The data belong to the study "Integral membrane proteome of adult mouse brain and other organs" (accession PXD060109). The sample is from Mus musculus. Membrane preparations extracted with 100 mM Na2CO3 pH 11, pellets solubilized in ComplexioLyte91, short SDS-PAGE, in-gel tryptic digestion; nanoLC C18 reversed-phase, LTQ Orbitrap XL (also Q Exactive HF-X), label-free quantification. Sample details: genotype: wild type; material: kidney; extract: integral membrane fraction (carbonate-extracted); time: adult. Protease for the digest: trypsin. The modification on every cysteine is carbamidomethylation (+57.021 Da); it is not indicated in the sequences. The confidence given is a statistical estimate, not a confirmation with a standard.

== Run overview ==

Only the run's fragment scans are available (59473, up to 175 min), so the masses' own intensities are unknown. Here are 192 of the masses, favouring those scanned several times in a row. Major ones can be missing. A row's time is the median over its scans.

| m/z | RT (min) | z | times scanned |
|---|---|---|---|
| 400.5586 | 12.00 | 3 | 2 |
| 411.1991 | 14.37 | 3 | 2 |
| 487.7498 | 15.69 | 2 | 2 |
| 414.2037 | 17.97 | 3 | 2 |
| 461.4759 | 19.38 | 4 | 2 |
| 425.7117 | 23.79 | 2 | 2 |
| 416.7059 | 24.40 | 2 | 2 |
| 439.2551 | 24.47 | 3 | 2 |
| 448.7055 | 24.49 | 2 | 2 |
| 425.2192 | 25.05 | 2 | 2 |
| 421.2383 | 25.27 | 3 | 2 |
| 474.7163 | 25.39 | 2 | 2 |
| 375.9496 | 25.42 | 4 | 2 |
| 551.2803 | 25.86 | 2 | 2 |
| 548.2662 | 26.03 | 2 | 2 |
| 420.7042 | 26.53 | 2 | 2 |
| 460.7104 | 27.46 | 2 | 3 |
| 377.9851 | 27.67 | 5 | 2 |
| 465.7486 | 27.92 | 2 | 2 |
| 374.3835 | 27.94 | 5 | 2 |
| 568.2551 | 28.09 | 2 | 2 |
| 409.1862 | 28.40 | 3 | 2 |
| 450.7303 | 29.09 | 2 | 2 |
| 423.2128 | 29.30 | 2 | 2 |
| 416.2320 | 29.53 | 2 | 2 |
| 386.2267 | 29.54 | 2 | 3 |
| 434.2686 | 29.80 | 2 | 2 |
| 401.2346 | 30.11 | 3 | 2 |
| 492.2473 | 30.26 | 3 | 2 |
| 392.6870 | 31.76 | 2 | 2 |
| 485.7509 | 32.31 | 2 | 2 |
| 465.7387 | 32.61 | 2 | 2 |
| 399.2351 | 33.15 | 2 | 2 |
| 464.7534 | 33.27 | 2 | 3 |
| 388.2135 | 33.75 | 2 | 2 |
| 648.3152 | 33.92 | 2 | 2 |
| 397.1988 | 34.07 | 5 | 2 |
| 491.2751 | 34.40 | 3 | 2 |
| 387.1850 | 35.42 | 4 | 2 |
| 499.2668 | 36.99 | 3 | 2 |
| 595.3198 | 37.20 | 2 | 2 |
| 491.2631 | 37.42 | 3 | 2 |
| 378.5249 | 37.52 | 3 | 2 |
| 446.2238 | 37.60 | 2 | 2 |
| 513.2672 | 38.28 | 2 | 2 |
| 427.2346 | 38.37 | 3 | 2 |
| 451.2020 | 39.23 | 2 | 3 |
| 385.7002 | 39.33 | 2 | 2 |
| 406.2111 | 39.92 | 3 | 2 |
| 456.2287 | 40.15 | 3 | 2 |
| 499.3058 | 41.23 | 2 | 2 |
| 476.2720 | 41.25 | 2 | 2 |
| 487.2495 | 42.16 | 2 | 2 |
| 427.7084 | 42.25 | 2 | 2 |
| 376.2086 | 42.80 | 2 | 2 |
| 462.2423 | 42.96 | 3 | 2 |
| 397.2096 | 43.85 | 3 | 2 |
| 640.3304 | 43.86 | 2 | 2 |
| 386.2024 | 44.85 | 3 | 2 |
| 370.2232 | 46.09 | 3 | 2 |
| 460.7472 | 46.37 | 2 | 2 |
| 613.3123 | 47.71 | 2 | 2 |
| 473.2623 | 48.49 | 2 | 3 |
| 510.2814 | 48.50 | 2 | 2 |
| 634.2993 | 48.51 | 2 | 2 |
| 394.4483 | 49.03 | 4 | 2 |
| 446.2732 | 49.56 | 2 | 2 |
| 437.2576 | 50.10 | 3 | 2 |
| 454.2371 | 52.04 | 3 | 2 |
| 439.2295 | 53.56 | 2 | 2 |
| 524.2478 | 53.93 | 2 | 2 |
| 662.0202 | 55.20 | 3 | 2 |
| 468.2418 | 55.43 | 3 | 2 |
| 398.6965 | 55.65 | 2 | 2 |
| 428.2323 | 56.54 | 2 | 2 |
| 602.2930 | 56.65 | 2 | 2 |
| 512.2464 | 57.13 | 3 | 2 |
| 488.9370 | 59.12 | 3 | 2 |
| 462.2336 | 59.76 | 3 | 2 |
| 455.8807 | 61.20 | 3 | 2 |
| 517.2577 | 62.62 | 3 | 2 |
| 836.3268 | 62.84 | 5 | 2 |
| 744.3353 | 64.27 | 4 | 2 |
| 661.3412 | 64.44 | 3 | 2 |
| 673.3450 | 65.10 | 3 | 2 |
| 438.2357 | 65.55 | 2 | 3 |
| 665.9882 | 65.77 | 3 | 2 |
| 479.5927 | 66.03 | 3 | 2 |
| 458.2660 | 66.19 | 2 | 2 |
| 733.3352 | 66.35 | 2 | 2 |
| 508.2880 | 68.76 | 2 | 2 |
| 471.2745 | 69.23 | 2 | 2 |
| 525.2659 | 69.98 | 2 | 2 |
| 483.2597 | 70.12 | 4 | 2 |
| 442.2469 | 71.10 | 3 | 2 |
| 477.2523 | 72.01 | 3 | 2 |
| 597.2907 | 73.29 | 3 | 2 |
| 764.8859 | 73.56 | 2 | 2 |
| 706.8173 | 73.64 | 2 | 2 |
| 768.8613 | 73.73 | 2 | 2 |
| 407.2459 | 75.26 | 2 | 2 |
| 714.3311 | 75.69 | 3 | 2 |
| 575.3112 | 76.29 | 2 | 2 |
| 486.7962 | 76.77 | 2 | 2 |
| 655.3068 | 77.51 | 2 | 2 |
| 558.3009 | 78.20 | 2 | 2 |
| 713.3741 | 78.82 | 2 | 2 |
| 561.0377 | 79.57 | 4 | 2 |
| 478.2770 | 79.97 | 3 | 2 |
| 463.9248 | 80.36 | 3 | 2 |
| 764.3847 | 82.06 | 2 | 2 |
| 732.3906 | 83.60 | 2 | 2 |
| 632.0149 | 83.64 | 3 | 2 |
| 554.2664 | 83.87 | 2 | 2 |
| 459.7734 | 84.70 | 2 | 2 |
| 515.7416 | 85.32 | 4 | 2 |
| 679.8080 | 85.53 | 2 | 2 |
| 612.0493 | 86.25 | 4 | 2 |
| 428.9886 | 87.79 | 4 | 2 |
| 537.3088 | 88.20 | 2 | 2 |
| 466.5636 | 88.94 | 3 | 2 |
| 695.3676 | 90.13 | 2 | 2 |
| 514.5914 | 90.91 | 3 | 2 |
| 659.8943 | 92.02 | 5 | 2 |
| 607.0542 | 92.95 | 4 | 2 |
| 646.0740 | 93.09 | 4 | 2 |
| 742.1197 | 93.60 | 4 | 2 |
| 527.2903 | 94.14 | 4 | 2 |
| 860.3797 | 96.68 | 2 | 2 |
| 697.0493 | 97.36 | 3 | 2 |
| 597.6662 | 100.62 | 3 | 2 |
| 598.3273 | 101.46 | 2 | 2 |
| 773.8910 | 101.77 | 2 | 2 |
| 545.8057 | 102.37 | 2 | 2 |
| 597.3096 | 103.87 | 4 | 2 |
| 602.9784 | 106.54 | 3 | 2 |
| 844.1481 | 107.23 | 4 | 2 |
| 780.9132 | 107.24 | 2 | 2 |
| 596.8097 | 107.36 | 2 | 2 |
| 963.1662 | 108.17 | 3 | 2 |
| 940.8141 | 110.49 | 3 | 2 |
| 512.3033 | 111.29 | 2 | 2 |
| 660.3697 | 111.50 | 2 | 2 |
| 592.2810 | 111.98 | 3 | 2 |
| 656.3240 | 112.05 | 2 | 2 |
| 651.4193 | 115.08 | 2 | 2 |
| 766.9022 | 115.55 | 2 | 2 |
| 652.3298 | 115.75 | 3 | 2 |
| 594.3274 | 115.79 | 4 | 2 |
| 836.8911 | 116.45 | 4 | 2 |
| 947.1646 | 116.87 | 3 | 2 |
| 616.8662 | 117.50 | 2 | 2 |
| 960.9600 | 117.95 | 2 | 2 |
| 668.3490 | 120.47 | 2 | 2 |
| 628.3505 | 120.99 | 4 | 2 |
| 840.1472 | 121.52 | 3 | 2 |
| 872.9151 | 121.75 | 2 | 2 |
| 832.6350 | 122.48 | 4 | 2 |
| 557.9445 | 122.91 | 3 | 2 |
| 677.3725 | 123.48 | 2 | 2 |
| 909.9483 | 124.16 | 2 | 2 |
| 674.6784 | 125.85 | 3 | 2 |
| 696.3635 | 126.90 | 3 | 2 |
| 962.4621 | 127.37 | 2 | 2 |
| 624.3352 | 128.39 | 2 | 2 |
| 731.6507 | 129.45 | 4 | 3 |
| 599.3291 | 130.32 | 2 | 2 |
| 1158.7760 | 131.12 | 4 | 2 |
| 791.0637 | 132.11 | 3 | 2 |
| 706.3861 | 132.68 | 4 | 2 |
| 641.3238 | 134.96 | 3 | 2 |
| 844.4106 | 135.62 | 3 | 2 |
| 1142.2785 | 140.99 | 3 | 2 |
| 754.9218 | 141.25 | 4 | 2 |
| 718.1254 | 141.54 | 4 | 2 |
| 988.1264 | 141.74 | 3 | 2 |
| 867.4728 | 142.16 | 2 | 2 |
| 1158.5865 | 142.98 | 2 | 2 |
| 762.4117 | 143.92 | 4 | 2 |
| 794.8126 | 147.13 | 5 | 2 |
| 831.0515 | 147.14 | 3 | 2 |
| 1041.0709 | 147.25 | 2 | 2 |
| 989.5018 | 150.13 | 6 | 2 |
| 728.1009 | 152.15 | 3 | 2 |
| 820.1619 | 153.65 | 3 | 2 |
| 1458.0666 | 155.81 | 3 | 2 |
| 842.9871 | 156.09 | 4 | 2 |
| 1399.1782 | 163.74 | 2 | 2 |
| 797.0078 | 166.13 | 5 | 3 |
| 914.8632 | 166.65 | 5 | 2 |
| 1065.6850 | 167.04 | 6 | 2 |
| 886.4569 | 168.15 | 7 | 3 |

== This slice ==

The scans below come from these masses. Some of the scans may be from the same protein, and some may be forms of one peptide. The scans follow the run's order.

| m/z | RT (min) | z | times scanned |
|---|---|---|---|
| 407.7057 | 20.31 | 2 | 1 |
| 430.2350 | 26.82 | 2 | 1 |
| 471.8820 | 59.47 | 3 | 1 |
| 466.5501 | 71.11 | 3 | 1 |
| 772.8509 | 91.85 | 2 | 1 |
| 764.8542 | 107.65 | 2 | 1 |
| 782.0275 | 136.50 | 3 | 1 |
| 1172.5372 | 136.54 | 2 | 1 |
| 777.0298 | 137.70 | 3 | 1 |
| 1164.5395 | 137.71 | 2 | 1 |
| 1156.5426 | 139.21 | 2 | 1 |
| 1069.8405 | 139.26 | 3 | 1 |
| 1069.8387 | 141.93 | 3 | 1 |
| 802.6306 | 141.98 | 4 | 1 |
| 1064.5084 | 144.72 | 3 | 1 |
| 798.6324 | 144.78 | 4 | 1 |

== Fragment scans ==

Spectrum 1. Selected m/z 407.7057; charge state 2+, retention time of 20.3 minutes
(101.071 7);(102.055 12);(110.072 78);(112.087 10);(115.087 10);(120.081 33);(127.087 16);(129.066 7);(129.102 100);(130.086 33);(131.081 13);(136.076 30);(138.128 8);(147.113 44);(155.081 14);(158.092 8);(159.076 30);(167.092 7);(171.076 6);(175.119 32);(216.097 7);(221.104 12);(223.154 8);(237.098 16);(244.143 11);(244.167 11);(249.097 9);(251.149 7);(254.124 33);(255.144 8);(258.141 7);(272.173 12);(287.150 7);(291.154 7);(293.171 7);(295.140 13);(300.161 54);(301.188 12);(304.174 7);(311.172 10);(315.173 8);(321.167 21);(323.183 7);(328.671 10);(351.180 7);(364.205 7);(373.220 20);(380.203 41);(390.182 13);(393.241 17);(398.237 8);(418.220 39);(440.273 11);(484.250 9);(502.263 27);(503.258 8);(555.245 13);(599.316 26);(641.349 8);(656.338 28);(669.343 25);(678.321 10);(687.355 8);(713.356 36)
Assignments:
y(1): 175.119
y(2): 272.173
y(3): 373.220
y(4): 502.263
y(5): 599.316
y(5) 2+: 300.161
y(6): 656.338
y(6) 2+: 328.671
y(7): 713.356
b(2): 159.076
b(3): 216.097
y(1)-NH3: 158.092
y(2)-NH3: 255.144
y(4)-H2O: 484.250
y(5)-H2O 2+: 291.154
b(4)-H2O: 295.140
a(2): 131.081
imm E: 102.055
imm R-NH3: 112.087
Peptide matches:
1. TGGPETPR, probability 99%

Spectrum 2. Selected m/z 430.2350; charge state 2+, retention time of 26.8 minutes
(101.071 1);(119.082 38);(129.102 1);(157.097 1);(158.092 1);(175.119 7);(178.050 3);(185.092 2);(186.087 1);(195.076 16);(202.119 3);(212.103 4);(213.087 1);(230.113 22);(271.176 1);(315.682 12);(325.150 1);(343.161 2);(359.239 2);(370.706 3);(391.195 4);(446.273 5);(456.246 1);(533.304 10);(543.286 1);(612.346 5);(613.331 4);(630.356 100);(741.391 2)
Assignments:
y(1): 175.119
y(3): 359.239
y(4): 446.273
y(5): 533.304
y(6): 630.356
y(6) 2+: 315.682
b(2): 230.113
y(1)-NH3: 158.092
y(2)-NH3: 271.176
y(6)-H2O: 612.346
y(6)-NH3: 613.331
y(7)-NH3: 741.391
y(7)-H2O 2+: 370.706
b(2)-H2O: 212.103
b(2)-NH3: 213.087
a(2): 202.119
internal PS-CO: 157.097
internal PS: 185.092
internal PSSA: 343.161
internal PSSAL: 456.246
imm Q: 101.071
Peptide matches:
1. TQPSSALR, probability 99%

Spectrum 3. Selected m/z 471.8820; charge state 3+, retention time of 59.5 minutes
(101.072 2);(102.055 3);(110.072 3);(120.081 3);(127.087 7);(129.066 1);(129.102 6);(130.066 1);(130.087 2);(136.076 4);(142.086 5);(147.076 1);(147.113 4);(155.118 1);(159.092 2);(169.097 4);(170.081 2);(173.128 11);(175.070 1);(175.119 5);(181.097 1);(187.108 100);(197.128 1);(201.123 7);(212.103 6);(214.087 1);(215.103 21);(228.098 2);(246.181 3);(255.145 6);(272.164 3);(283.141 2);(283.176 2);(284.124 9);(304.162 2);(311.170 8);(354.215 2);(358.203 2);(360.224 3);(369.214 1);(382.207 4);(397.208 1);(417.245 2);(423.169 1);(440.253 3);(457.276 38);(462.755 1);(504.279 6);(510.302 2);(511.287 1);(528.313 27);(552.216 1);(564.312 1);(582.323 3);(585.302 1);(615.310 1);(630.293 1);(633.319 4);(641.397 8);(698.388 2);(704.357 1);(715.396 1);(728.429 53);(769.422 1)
Assignments:
y(1): 175.119
y(2): 304.162
y(3): 417.245
y(4): 504.279
y(5): 633.319
y(6): 704.357
b(4): 423.169
b(5): 552.216
y(5)-H2O: 615.310
imm E: 102.055
imm F: 120.081
Peptide matches:
1. FM[Oxidation]GAEASAESIER, probability 90%
Looks chimeric with: DVSLAPNVK, charge 2, m/z 471.77; its peaks: y(1) 147.113, b(2) 215.103, y(2) 246.181, y(3) 360.224, y(4) 457.276, y(5) 528.313, y(6) 641.397, y(7) 728.429

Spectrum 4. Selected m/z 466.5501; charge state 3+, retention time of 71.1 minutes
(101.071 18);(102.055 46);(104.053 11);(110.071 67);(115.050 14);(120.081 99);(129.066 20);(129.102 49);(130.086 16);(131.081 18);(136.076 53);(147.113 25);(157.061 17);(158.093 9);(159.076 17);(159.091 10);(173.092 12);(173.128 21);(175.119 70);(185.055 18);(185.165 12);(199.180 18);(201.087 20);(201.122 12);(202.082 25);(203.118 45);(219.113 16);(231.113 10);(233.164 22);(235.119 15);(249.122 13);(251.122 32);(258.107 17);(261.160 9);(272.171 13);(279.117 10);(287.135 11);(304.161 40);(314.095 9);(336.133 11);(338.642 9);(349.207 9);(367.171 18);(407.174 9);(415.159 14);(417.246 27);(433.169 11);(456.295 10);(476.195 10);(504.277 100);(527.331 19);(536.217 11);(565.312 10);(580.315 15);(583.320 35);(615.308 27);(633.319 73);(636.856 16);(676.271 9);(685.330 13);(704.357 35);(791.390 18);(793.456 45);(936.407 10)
Relative to scan 3, this peptide measures about 16.00 Da lighter. Shared peaks include scan 3's y(1), y(2), y(3), y(4), y(5) and y(6). Moved by the same mass: that scan's b(4) to 407.174, b(5) to 536.217.
Assignments:
y(1): 175.119
y(2): 304.161
y(3): 417.246
y(4): 504.277
y(5): 633.319
y(6): 704.357
y(7): 791.390
b(2): 279.117
b(3): 336.133
b(4): 407.174
b(5): 536.217
y(1)-NH3: 158.093
y(2)-NH3: 287.135
y(5)-H2O: 615.308
b(7)-H2O: 676.271
a(2): 251.122
internal GAE: 258.107
imm E: 102.055
imm M: 104.053
imm F: 120.081
Peptide matches:
1. FMGAEASAESIER, probability 99%

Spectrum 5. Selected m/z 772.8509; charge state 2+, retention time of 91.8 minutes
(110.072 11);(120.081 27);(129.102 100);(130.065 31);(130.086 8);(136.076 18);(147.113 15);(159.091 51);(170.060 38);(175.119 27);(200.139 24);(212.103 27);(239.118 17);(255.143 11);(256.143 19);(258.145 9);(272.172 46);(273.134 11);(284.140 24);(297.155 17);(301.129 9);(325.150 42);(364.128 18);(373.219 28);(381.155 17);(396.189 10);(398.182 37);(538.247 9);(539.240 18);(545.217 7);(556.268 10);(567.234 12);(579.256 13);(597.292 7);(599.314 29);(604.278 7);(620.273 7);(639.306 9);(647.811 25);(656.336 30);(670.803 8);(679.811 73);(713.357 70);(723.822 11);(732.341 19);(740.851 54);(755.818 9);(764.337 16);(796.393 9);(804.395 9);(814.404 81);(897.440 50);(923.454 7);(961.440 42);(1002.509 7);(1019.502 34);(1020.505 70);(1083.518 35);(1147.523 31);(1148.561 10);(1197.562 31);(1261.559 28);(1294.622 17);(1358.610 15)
Relative to scan 1, this peptide measures about 730.29 Da heavier. The peaks in common include scan 1's y(1), y(2), y(3), y(5), y(6) and y(7).
Assignments:
y(1): 175.119
y(2): 272.172
y(3): 373.219
y(5): 599.314
y(6): 656.336
y(7): 713.357
y(8): 814.404
y(9): 961.440
y(10): 1147.523
y(11): 1261.559
y(12): 1358.610
y(12) 2+: 679.811
b(2): 284.140
b(3): 398.182
y(2)-NH3: 255.143
y(6)-NH3: 639.306
y(8)-H2O: 796.393
y(9)-CH4SO: 897.440
y(10)-CH4SO: 1083.518
y(11)-CH4SO: 1197.562
y(12)-CH4SO: 1294.622
y(12)-CH4SO 2+: 647.811
y(12)-H2O 2+: 670.803
b(3)-NH3: 381.155
b(4)-NH3: 567.234
a(2): 256.143
precursor-CH4SO 2+: 740.851
precursor-NH3 2+: 764.337
internal PN: 212.103
internal NW-CO: 273.134
internal NW: 301.129
internal PNWM[Oxidation]: 545.217
imm W: 159.091
Peptide matches:
1. WPNWM[Oxidation]TGGPETPR, probability 99%

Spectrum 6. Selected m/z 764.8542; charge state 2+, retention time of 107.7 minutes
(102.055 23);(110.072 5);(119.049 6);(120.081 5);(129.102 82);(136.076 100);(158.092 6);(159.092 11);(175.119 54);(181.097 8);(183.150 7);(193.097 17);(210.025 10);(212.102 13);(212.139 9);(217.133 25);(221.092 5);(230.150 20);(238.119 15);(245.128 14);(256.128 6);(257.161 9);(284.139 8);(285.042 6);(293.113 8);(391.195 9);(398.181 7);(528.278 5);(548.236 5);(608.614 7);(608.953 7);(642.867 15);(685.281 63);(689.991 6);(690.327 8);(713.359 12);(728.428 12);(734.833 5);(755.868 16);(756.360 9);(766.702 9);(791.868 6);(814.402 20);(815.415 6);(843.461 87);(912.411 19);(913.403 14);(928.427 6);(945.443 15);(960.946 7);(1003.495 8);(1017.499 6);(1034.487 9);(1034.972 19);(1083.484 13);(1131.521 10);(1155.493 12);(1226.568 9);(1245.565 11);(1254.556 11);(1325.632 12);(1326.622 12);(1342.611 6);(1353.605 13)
Against scan 5, the neutral mass is about 15.99 Da lighter. Shared peaks include that scan's b(2), b(3), y(1), y(7) and y(8). Shifted by that mass: that scan's y(9) to 945.443, y(10) to 1131.521, y(11) to 1245.565, y(12) to 1342.611.
Assignments:
y(1): 175.119
y(7): 713.359
y(8): 814.402
y(9): 945.443
y(10): 1131.521
y(11): 1245.565
y(12): 1342.611
b(2): 284.139
b(3): 398.181
y(1)-NH3: 158.092
imm E: 102.055
imm W: 159.092
Peptide matches:
1. WPNWMTGGPETPR, probability 99%

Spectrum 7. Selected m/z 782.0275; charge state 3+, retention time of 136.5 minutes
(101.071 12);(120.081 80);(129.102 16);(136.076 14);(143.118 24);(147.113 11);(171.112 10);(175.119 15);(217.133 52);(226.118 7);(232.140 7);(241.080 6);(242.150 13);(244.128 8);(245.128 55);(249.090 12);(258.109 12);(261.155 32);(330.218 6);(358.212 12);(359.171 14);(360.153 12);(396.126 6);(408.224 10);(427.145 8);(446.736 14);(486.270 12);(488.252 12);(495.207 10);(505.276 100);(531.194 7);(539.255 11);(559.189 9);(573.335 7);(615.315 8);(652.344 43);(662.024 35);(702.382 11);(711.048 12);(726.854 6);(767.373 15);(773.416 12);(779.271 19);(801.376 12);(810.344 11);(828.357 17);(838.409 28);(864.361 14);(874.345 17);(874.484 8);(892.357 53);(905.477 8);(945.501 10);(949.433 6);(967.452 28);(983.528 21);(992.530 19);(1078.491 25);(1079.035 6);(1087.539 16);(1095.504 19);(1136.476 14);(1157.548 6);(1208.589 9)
Assignments:
y(1): 147.113
y(2): 261.155
y(3): 408.224
y(4): 505.276
y(5): 652.344
y(6): 767.373
y(7): 838.409
y(8): 967.452
y(9): 1095.504
y(10): 1208.589
y(12) 2+: 726.854
b(2): 249.090
b(3): 396.126
b(4): 559.189
b(6): 779.271
b(7): 892.357
b(9): 1136.476
y(1)-H2O: 129.102
y(2)-NH3: 244.128
y(4)-NH3: 488.252
y(8)-H2O: 949.433
y(9)-NH3: 1078.491
y(9)-H2O 2+: 539.255
b(7)-CH4SO: 828.357
b(7)-H2O: 874.345
a(4): 531.194
a(7): 864.361
internal PF-CO: 217.133
internal IQ: 242.150
internal PF: 245.128
internal QE: 258.109
internal LPF: 358.212
internal PFN: 359.171
internal DFP: 360.153
internal PFIQ: 486.270
internal PFIQE: 615.315
imm Q: 101.071
imm F: 120.081
imm Y: 136.076
Peptide matches:
1. TM[Oxidation]M[Oxidation]YYGLPFIQEADFPFNK, probability 99%
Looks chimeric with: GLSDEELRQELQATAEEVLGR, charge 3, m/z 781.73; its peaks: b(2) 171.112, y(1) 175.119, y(2) 232.140, y(5) 573.335, y(6) 702.382, y(7) 773.416, y(9) 945.501, b(10) 1157.548

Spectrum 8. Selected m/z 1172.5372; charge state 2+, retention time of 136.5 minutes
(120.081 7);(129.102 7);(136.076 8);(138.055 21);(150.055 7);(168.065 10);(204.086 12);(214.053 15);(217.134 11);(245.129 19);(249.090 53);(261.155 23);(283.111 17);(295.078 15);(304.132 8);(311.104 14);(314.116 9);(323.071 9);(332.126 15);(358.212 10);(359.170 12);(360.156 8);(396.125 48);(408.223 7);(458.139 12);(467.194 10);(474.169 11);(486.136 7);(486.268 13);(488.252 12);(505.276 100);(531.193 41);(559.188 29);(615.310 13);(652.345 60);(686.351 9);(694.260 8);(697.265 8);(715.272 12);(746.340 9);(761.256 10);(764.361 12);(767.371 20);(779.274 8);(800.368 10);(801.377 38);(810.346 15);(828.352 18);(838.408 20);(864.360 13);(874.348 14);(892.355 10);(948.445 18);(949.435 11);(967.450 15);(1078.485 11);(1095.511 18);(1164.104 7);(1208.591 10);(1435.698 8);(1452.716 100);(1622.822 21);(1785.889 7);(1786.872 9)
Same neutral mass as scan 7, in a different charge state and at about the same time. Recurring here: that scan's y(3), y(4), y(5), y(6), y(7), y(8), y(9) and y(10).
Assignments:
y(2): 261.155
y(3): 408.223
y(4): 505.276
y(5): 652.345
y(6): 767.371
y(7): 838.408
y(8): 967.450
y(9): 1095.511
y(10): 1208.591
y(12): 1452.716
y(14): 1622.822
y(15): 1785.889
b(2): 249.090
b(3): 396.125
b(4): 559.188
b(6): 779.274
b(7): 892.355
y(1)-H2O: 129.102
y(4)-NH3: 488.252
y(8)-H2O: 949.435
y(9)-NH3: 1078.485
y(12)-NH3: 1435.698
b(3)-CH4SO: 332.126
b(6)-CH4SO: 715.272
b(6)-H2O: 761.256
b(7)-H2O: 874.348
a(4): 531.193
a(7): 864.360
internal PF-CO: 217.134
internal PF: 245.129
internal M[Oxidation]Y-CO: 283.111
internal M[Oxidation]M[Oxidation]: 295.078
internal M[Oxidation]Y: 311.104
internal LPF: 358.212
internal PFN: 359.170
internal DFP: 360.156
internal M[Oxidation]M[Oxidation]Y: 458.139
internal M[Oxidation]YY: 474.169
internal PFIQ: 486.268
internal PFIQE: 615.310
internal PFIQEA: 686.351
imm F: 120.081
imm Y: 136.076
Peptide matches:
1. TM[Oxidation]M[Oxidation]YYGLPFIQEADFPFNK, probability 99%

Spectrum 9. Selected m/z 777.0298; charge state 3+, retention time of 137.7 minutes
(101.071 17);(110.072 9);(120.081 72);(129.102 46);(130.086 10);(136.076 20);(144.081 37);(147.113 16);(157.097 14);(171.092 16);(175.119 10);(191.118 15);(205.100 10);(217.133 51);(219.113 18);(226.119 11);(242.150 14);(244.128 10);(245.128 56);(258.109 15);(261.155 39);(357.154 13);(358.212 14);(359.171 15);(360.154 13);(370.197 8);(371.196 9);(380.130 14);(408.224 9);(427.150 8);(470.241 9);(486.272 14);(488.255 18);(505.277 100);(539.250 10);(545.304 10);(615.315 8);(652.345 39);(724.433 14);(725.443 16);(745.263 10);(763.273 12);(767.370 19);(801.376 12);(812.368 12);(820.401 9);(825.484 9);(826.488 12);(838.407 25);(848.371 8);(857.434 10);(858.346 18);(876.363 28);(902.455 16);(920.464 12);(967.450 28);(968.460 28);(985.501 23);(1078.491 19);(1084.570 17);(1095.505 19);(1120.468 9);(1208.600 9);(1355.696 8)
Assignments:
y(1): 147.113
y(2): 261.155
y(3): 408.224
y(4): 505.277
y(5): 652.345
y(6): 767.370
y(7): 838.407
y(8): 967.450
y(9): 1095.505
y(10): 1208.600
b(3): 380.130
b(6): 763.273
b(7): 876.363
y(1)-H2O: 129.102
y(1)-NH3: 130.086
y(2)-NH3: 244.128
y(7)-H2O: 820.401
y(9)-NH3: 1078.491
y(9)-H2O 2+: 539.250
b(6)-H2O: 745.263
b(7)-CH4SO: 812.368
b(7)-H2O: 858.346
a(2): 205.100
a(7): 848.371
internal PF-CO: 217.133
internal IQ: 242.150
internal PF: 245.128
internal QE: 258.109
internal LPF: 358.212
internal PFN: 359.171
internal DFP: 360.154
internal PFIQ: 486.272
internal PFIQE: 615.315
imm Q: 101.071
imm F: 120.081
imm Y: 136.076
y(8) iso1: 968.460
Peptide matches:
1. TMM[Oxidation]YYGLPFIQEADFPFNK selected as M+1, probability 65%
2. TM[Oxidation]MYYGLPFIQEADFPFNK selected as M+1, probability 35%
Positional isomers that this scan does not fully resolve.

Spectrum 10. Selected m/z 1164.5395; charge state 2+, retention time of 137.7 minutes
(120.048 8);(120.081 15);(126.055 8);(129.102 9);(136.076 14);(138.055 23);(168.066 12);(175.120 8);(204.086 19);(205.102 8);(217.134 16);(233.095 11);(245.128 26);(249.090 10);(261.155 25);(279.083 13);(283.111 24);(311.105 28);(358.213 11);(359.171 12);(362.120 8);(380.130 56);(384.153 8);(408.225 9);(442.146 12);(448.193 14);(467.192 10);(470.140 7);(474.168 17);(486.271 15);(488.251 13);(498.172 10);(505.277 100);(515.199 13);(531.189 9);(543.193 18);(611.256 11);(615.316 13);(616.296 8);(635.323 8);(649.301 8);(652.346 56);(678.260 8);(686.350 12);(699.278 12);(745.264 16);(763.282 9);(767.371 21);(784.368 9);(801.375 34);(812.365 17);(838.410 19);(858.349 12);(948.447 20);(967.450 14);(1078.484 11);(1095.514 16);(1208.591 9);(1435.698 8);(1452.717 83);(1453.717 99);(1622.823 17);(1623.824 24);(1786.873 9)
Compared with scan 8, the neutral mass is about 16.00 Da lighter. The peaks in common include that scan's y(5), y(6), y(7), y(8), y(9), y(10), y(12) and y(14). Moved by the same mass: scan 8's b(2) to 233.095, b(3) to 380.130, b(4) to 543.193, b(6) to 763.282.
Assignments:
y(2): 261.155
y(3): 408.225
y(4): 505.277
y(5): 652.346
y(6): 767.371
y(7): 838.410
y(8): 967.450
y(9): 1095.514
y(10): 1208.591
y(12): 1452.717
y(14): 1622.823
b(2): 233.095
b(3): 380.130
b(4): 543.193
b(6): 763.282
y(1)-H2O: 129.102
y(4)-NH3: 488.251
y(5)-NH3: 635.323
y(9)-NH3: 1078.484
y(12)-NH3: 1435.698
b(3)-H2O: 362.120
b(6)-CH4SO: 699.278
b(6)-H2O: 745.264
b(7)-CH4SO: 812.365
b(7)-H2O: 858.349
a(2): 205.102
a(4): 515.199
internal PF-CO: 217.134
internal PF: 245.128
internal MM[Oxidation]: 279.083
internal M[Oxidation]Y-CO: 283.111
internal M[Oxidation]Y: 311.105
internal LPF: 358.213
internal PFN: 359.171
internal YYG: 384.153
internal MM[Oxidation]Y: 442.146
internal M[Oxidation]YY: 474.168
internal PFIQ: 486.271
internal M[Oxidation]YYG: 531.189
internal PFIQE: 615.316
internal PFIQEA: 686.350
imm F: 120.081
imm Y: 136.076
y(12) iso1: 1453.717
y(14) iso1: 1623.824
Peptide matches:
1. TMM[Oxidation]YYGLPFIQEADFPFNK, probability 65%
2. TM[Oxidation]MYYGLPFIQEADFPFNK, probability 35%
Positional isomers that this scan does not fully resolve.

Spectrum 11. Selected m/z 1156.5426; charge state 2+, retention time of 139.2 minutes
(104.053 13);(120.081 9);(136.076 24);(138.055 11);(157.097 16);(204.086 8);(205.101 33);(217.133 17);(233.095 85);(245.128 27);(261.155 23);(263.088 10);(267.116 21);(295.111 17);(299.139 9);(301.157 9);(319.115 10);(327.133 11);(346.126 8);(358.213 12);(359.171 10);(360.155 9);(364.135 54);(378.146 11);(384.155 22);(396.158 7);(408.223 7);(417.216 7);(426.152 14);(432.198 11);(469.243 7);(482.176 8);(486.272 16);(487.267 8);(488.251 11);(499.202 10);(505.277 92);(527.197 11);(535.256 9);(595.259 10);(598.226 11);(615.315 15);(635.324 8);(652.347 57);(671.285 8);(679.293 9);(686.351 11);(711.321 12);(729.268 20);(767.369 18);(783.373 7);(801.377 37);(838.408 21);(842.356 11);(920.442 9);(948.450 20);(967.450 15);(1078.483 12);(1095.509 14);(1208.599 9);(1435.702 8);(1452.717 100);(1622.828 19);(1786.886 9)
Compared with scan 8, the neutral mass is about 31.99 Da lighter. Recurring here: scan 8's y(5), y(6), y(7), y(8), y(9), y(10), y(12) and y(14). Moved by the same mass: scan 8's b(3) to 364.135, b(4) to 527.197.
Assignments:
y(2): 261.155
y(3): 408.223
y(4): 505.277
y(5): 652.347
y(6): 767.369
y(7): 838.408
y(8): 967.450
y(9): 1095.509
y(10): 1208.599
y(12): 1452.717
y(14): 1622.828
b(2): 233.095
b(3): 364.135
b(4): 527.197
y(4)-H2O: 487.267
y(4)-NH3: 488.251
y(5)-NH3: 635.324
y(9)-NH3: 1078.483
b(3)-H2O: 346.126
b(6)-H2O: 729.268
b(7)-H2O: 842.356
a(2): 205.101
a(4): 499.202
internal PF-CO: 217.133
internal PF: 245.128
internal MM: 263.088
internal MY-CO: 267.116
internal MY: 295.111
internal YY-CO: 299.139
internal YY: 327.133
internal LPF: 358.213
internal PFN: 359.171
internal DFP: 360.155
internal YYG: 384.155
internal MMY: 426.152
internal PFIQ: 486.272
internal PFIQE: 615.315
internal PFIQEA: 686.351
imm M: 104.053
imm F: 120.081
imm Y: 136.076
Peptide matches:
1. TMMYYGLPFIQEADFPFNK, probability 99%

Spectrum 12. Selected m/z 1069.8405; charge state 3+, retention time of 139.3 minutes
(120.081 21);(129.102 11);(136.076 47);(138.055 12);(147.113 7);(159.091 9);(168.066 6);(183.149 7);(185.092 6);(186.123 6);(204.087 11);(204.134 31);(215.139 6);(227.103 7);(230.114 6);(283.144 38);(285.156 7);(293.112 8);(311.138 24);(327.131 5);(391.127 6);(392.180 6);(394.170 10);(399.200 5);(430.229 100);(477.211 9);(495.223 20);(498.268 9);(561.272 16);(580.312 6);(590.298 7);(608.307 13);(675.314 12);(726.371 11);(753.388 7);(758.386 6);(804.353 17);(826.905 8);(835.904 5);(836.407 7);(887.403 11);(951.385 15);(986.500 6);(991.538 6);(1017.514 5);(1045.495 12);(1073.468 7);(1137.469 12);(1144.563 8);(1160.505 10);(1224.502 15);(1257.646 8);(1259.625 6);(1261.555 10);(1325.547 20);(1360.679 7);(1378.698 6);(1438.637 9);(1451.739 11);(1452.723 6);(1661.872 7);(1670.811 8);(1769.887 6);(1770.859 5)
Assignments:
y(1): 147.113
y(2): 204.134
y(4): 430.229
y(5): 561.272
y(6): 675.314
y(7): 804.353
y(8): 951.385
y(9): 1137.469
y(10): 1224.502
y(11): 1325.547
y(12): 1438.637
b(2): 311.138
b(13): 1378.698
b(15): 1670.811
b(15) 2+: 835.904
b(16): 1769.887
y(1)-H2O: 129.102
y(2)-H2O: 186.123
y(9)-CH4SO: 1073.468
y(10)-CH4SO: 1160.505
y(11)-CH4SO: 1261.555
b(3)-H2O: 394.170
b(4)-H2O: 495.223
b(5)-H2O: 608.307
b(13)-H2O: 1360.679
b(15)-H2O 2+: 826.905
a(2): 283.144
internal TI: 215.139
internal PE: 227.103
internal YE: 293.112
internal M[Oxidation]EN: 391.127
internal VYE: 392.180
imm F: 120.081
imm Y: 136.076
imm W: 159.091
b(15) 2+ iso1: 836.407
Peptide matches:
1. YFTTIGTLSGHTVYEVITSWM[Oxidation]ENMPEGK, probability 99%

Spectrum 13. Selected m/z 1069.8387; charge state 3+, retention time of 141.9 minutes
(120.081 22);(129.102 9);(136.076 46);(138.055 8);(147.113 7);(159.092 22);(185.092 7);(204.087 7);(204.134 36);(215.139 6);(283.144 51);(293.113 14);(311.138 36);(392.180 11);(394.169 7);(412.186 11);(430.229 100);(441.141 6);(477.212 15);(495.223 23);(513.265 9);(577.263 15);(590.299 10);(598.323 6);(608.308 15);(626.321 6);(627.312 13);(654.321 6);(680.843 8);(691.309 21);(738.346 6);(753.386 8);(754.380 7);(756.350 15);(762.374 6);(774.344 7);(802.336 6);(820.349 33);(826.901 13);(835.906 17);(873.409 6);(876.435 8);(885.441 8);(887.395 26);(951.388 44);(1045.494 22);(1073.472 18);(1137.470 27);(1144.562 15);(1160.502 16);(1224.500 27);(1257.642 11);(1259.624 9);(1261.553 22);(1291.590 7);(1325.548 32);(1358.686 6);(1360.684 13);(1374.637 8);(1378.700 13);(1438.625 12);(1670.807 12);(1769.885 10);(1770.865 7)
The same precursor as scan 12, but 3 min later. A modification may sit on another residue here, which would move the fragments between the two sites. Shared peaks include scan 12's y(1), y(2), y(4), y(8), y(9), y(10), y(11) and y(12).
Assignments:
y(1): 147.113
y(2): 204.134
y(4): 430.229
y(5): 577.263
y(6): 691.309
y(7): 820.349
y(8): 951.388
y(9): 1137.470
y(10): 1224.500
y(11): 1325.548
y(12): 1438.625
y(23) 2+: 1291.590
b(2): 311.138
b(3): 412.186
b(5): 626.321
b(13): 1378.700
b(15): 1670.807
b(15) 2+: 835.906
b(16): 1769.885
b(16) 2+: 885.441
y(1)-H2O: 129.102
y(5)-CH4SO: 513.265
y(6)-CH4SO: 627.312
y(7)-CH4SO: 756.350
y(7)-H2O: 802.336
y(8)-CH4SO: 887.395
y(9)-CH4SO: 1073.472
y(10)-CH4SO: 1160.502
y(11)-CH4SO: 1261.553
y(12)-CH4SO: 1374.637
b(4)-H2O: 495.223
b(5)-H2O: 608.308
b(13)-H2O: 1360.684
b(13)-H2O 2+: 680.843
b(14)-H2O 2+: 762.374
b(15)-H2O 2+: 826.901
b(16)-H2O 2+: 876.435
a(2): 283.144
a(5): 598.323
internal TI: 215.139
internal YE: 293.113
internal VYE: 392.180
imm F: 120.081
imm Y: 136.076
imm W: 159.092
Peptide matches:
1. YFTTIGTLSGHTVYEVITSWMENM[Oxidation]PEGK, probability 99%

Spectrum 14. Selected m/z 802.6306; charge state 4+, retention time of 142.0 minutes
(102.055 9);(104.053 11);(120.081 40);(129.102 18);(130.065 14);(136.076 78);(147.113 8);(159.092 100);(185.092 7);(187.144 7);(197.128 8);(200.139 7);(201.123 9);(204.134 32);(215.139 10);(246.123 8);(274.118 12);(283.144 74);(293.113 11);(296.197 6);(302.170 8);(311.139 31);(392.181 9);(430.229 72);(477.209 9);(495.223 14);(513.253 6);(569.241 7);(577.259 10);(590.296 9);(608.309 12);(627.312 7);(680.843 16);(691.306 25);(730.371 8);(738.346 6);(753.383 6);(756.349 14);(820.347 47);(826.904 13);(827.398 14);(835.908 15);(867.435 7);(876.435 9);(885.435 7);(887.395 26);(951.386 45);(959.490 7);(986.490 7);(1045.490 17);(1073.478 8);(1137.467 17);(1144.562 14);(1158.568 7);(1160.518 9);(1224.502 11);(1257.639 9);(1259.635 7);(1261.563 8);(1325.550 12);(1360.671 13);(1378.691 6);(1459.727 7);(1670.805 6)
The same neutral mass as scan 13, at another charge and at about the same time. Shared peaks include scan 13's y(4), y(5), y(6), y(7), y(8), y(9), y(10) and y(11).
Assignments:
y(1): 147.113
y(2): 204.134
y(4): 430.229
y(5): 577.259
y(6): 691.306
y(7): 820.347
y(8): 951.386
y(9): 1137.467
y(9) 2+: 569.241
y(10): 1224.502
y(11): 1325.550
b(2): 311.139
b(13): 1378.691
b(15): 1670.805
b(15) 2+: 835.908
b(16) 2+: 885.435
y(1)-H2O: 129.102
y(6)-CH4SO: 627.312
y(7)-CH4SO: 756.349
y(8)-CH4SO: 887.395
y(9)-CH4SO: 1073.478
b(4)-H2O: 495.223
b(5)-H2O: 608.309
b(13)-H2O 2+: 680.843
b(15)-H2O 2+: 826.904
b(16)-H2O 2+: 876.435
a(2): 283.144
internal TI-CO: 187.144
internal TI-H2O: 197.128
internal LS: 201.123
internal TI: 215.139
internal SW-CO: 246.123
internal SW: 274.118
internal YE: 293.113
internal TLS: 302.170
internal VYE: 392.181
imm E: 102.055
imm M: 104.053
imm F: 120.081
imm Y: 136.076
imm W: 159.092
Peptide matches:
1. YFTTIGTLSGHTVYEVITSWMENM[Oxidation]PEGK, probability 99%

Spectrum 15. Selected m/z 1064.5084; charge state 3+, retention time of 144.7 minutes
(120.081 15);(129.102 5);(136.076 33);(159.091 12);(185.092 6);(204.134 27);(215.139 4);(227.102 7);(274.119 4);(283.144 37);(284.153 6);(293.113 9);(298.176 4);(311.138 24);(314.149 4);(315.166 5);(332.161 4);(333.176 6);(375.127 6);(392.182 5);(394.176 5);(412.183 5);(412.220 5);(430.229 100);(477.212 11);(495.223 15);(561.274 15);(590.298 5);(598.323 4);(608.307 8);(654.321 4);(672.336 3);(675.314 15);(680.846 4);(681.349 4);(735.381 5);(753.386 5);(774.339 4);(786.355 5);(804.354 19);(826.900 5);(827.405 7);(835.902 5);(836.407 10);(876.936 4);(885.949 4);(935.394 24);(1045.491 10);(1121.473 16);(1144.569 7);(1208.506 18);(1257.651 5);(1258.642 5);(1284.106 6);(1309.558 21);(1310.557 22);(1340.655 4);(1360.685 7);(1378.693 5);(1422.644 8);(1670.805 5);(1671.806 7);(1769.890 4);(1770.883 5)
Against scan 14, this peptide measures about 15.99 Da lighter. Shared peaks include that scan's b(2), b(13), b(15), b(15) 2+, y(2) and y(4). Shifted by that mass: that scan's y(5) to 561.274, y(6) to 675.314, y(7) to 804.354, y(8) to 935.394, y(9) to 1121.473.
Assignments:
y(2): 204.134
y(3): 333.176
y(4): 430.229
y(5): 561.274
y(6): 675.314
y(7): 804.354
y(8): 935.394
y(9): 1121.473
y(10): 1208.506
y(11): 1309.558
y(12): 1422.644
b(2): 311.138
b(3): 412.183
b(13): 1378.693
b(15): 1670.805
b(15) 2+: 835.902
y(1)-H2O: 129.102
y(3)-H2O: 315.166
y(4)-H2O: 412.220
b(3)-H2O: 394.176
b(4)-H2O: 495.223
b(5)-H2O: 608.307
b(13)-H2O: 1360.685
b(13)-H2O 2+: 680.846
b(15)-H2O 2+: 826.900
a(2): 283.144
internal TI: 215.139
internal PE: 227.102
internal SW: 274.119
internal YE: 293.113
internal VYE: 392.182
imm F: 120.081
imm Y: 136.076
imm W: 159.091
b(13)-H2O 2+ iso1: 681.349
b(15)-H2O 2+ iso1: 827.405
y(11) iso1: 1310.557
b(15) iso1: 1671.806
Peptide matches:
1. YFTTIGTLSGHTVYEVITSWMENMPEGK, probability 99%

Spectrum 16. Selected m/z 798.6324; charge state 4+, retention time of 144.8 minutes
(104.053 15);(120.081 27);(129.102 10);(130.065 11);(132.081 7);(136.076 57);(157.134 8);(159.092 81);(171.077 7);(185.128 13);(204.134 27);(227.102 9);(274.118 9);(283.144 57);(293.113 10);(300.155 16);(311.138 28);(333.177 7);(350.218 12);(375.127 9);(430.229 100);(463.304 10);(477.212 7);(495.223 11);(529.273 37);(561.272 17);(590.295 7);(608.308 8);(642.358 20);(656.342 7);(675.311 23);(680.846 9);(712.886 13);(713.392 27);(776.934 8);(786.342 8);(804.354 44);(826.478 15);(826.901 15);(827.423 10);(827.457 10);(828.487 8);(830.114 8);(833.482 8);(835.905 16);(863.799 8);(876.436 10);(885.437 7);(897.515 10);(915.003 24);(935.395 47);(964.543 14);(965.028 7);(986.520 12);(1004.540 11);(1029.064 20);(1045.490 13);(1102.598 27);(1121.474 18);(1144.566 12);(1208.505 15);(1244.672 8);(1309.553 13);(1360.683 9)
Same neutral mass as scan 15, at another charge and at about the same time. Shared peaks include scan 15's y(4), y(5), y(6), y(7), y(8), y(9), y(10) and y(11).
Assignments:
y(2): 204.134
y(3): 333.177
y(4): 430.229
y(5): 561.272
y(6): 675.311
y(7): 804.354
y(8): 935.395
y(9): 1121.474
y(10): 1208.505
y(11): 1309.553
b(2): 311.138
b(15) 2+: 835.905
b(16) 2+: 885.437
y(1)-H2O: 129.102
y(7)-H2O: 786.342
b(4)-H2O: 495.223
b(5)-H2O: 608.308
b(13)-H2O: 1360.683
b(13)-H2O 2+: 680.846
b(15)-H2O 2+: 826.901
b(16)-H2O 2+: 876.436
a(2): 283.144
internal PE: 227.102
internal SW: 274.118
internal YE: 293.113
imm M: 104.053
imm F: 120.081
imm Y: 136.076
imm W: 159.092
Peptide matches:
1. YFTTIGTLSGHTVYEVITSWMENMPEGK, probability 90%
Looks chimeric with: ALDLGTFTGYSALALALALPEAGR, charge 3, m/z 797.77; its peaks: b(2) 185.128, b(3) 300.155, y(5) 529.273, y(6) 642.358, y(7) 713.392, y(8) 826.478, y(9) 897.515

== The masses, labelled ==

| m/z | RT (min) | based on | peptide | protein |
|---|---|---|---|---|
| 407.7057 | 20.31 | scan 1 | TGGPETPR | Slc3a1 |
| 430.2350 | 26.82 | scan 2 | TQPSSALR | Slc3a1 |
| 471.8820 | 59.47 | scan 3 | FM[Oxidation]GAEASAESIER | Slc3a1 |
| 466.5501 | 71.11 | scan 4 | FMGAEASAESIER | Slc3a1 |
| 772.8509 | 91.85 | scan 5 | WPNWM[Oxidation]TGGPETPR | Slc3a1 |
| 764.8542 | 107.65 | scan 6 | WPNWMTGGPETPR | Slc3a1 |
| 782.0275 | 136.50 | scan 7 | TM[Oxidation]M[Oxidation]YYGLPFIQEADFPFNK | Slc3a1 |
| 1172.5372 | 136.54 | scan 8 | TM[Oxidation]M[Oxidation]YYGLPFIQEADFPFNK | Slc3a1 |
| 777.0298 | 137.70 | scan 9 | TMM[Oxidation]YYGLPFIQEADFPFNK selected as M+1 (site uncertain) | Slc3a1 |
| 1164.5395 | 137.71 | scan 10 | TMM[Oxidation]YYGLPFIQEADFPFNK (site uncertain) | Slc3a1 |
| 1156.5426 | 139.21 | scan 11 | TMMYYGLPFIQEADFPFNK | Slc3a1 |
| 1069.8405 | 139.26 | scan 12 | YFTTIGTLSGHTVYEVITSWM[Oxidation]ENMPEGK | Slc3a1 |
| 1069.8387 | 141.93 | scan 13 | YFTTIGTLSGHTVYEVITSWMENM[Oxidation]PEGK | Slc3a1 |
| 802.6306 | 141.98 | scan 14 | YFTTIGTLSGHTVYEVITSWMENM[Oxidation]PEGK | Slc3a1 |
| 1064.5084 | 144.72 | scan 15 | YFTTIGTLSGHTVYEVITSWMENMPEGK | Slc3a1 |
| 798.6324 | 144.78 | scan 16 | YFTTIGTLSGHTVYEVITSWMENMPEGK | Slc3a1 |

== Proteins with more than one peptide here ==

- Scans 1, 2, 3, 4, 5, 6, 7, 8, 9, 10, 11, 12, 13, 14, 15 and 16: 6 peptides of Amino acid transporter heavy chain SLC3A1 (Slc3a1, Q91WV7). These scans cover residues 379-451 and 542-549 of its 685 residues.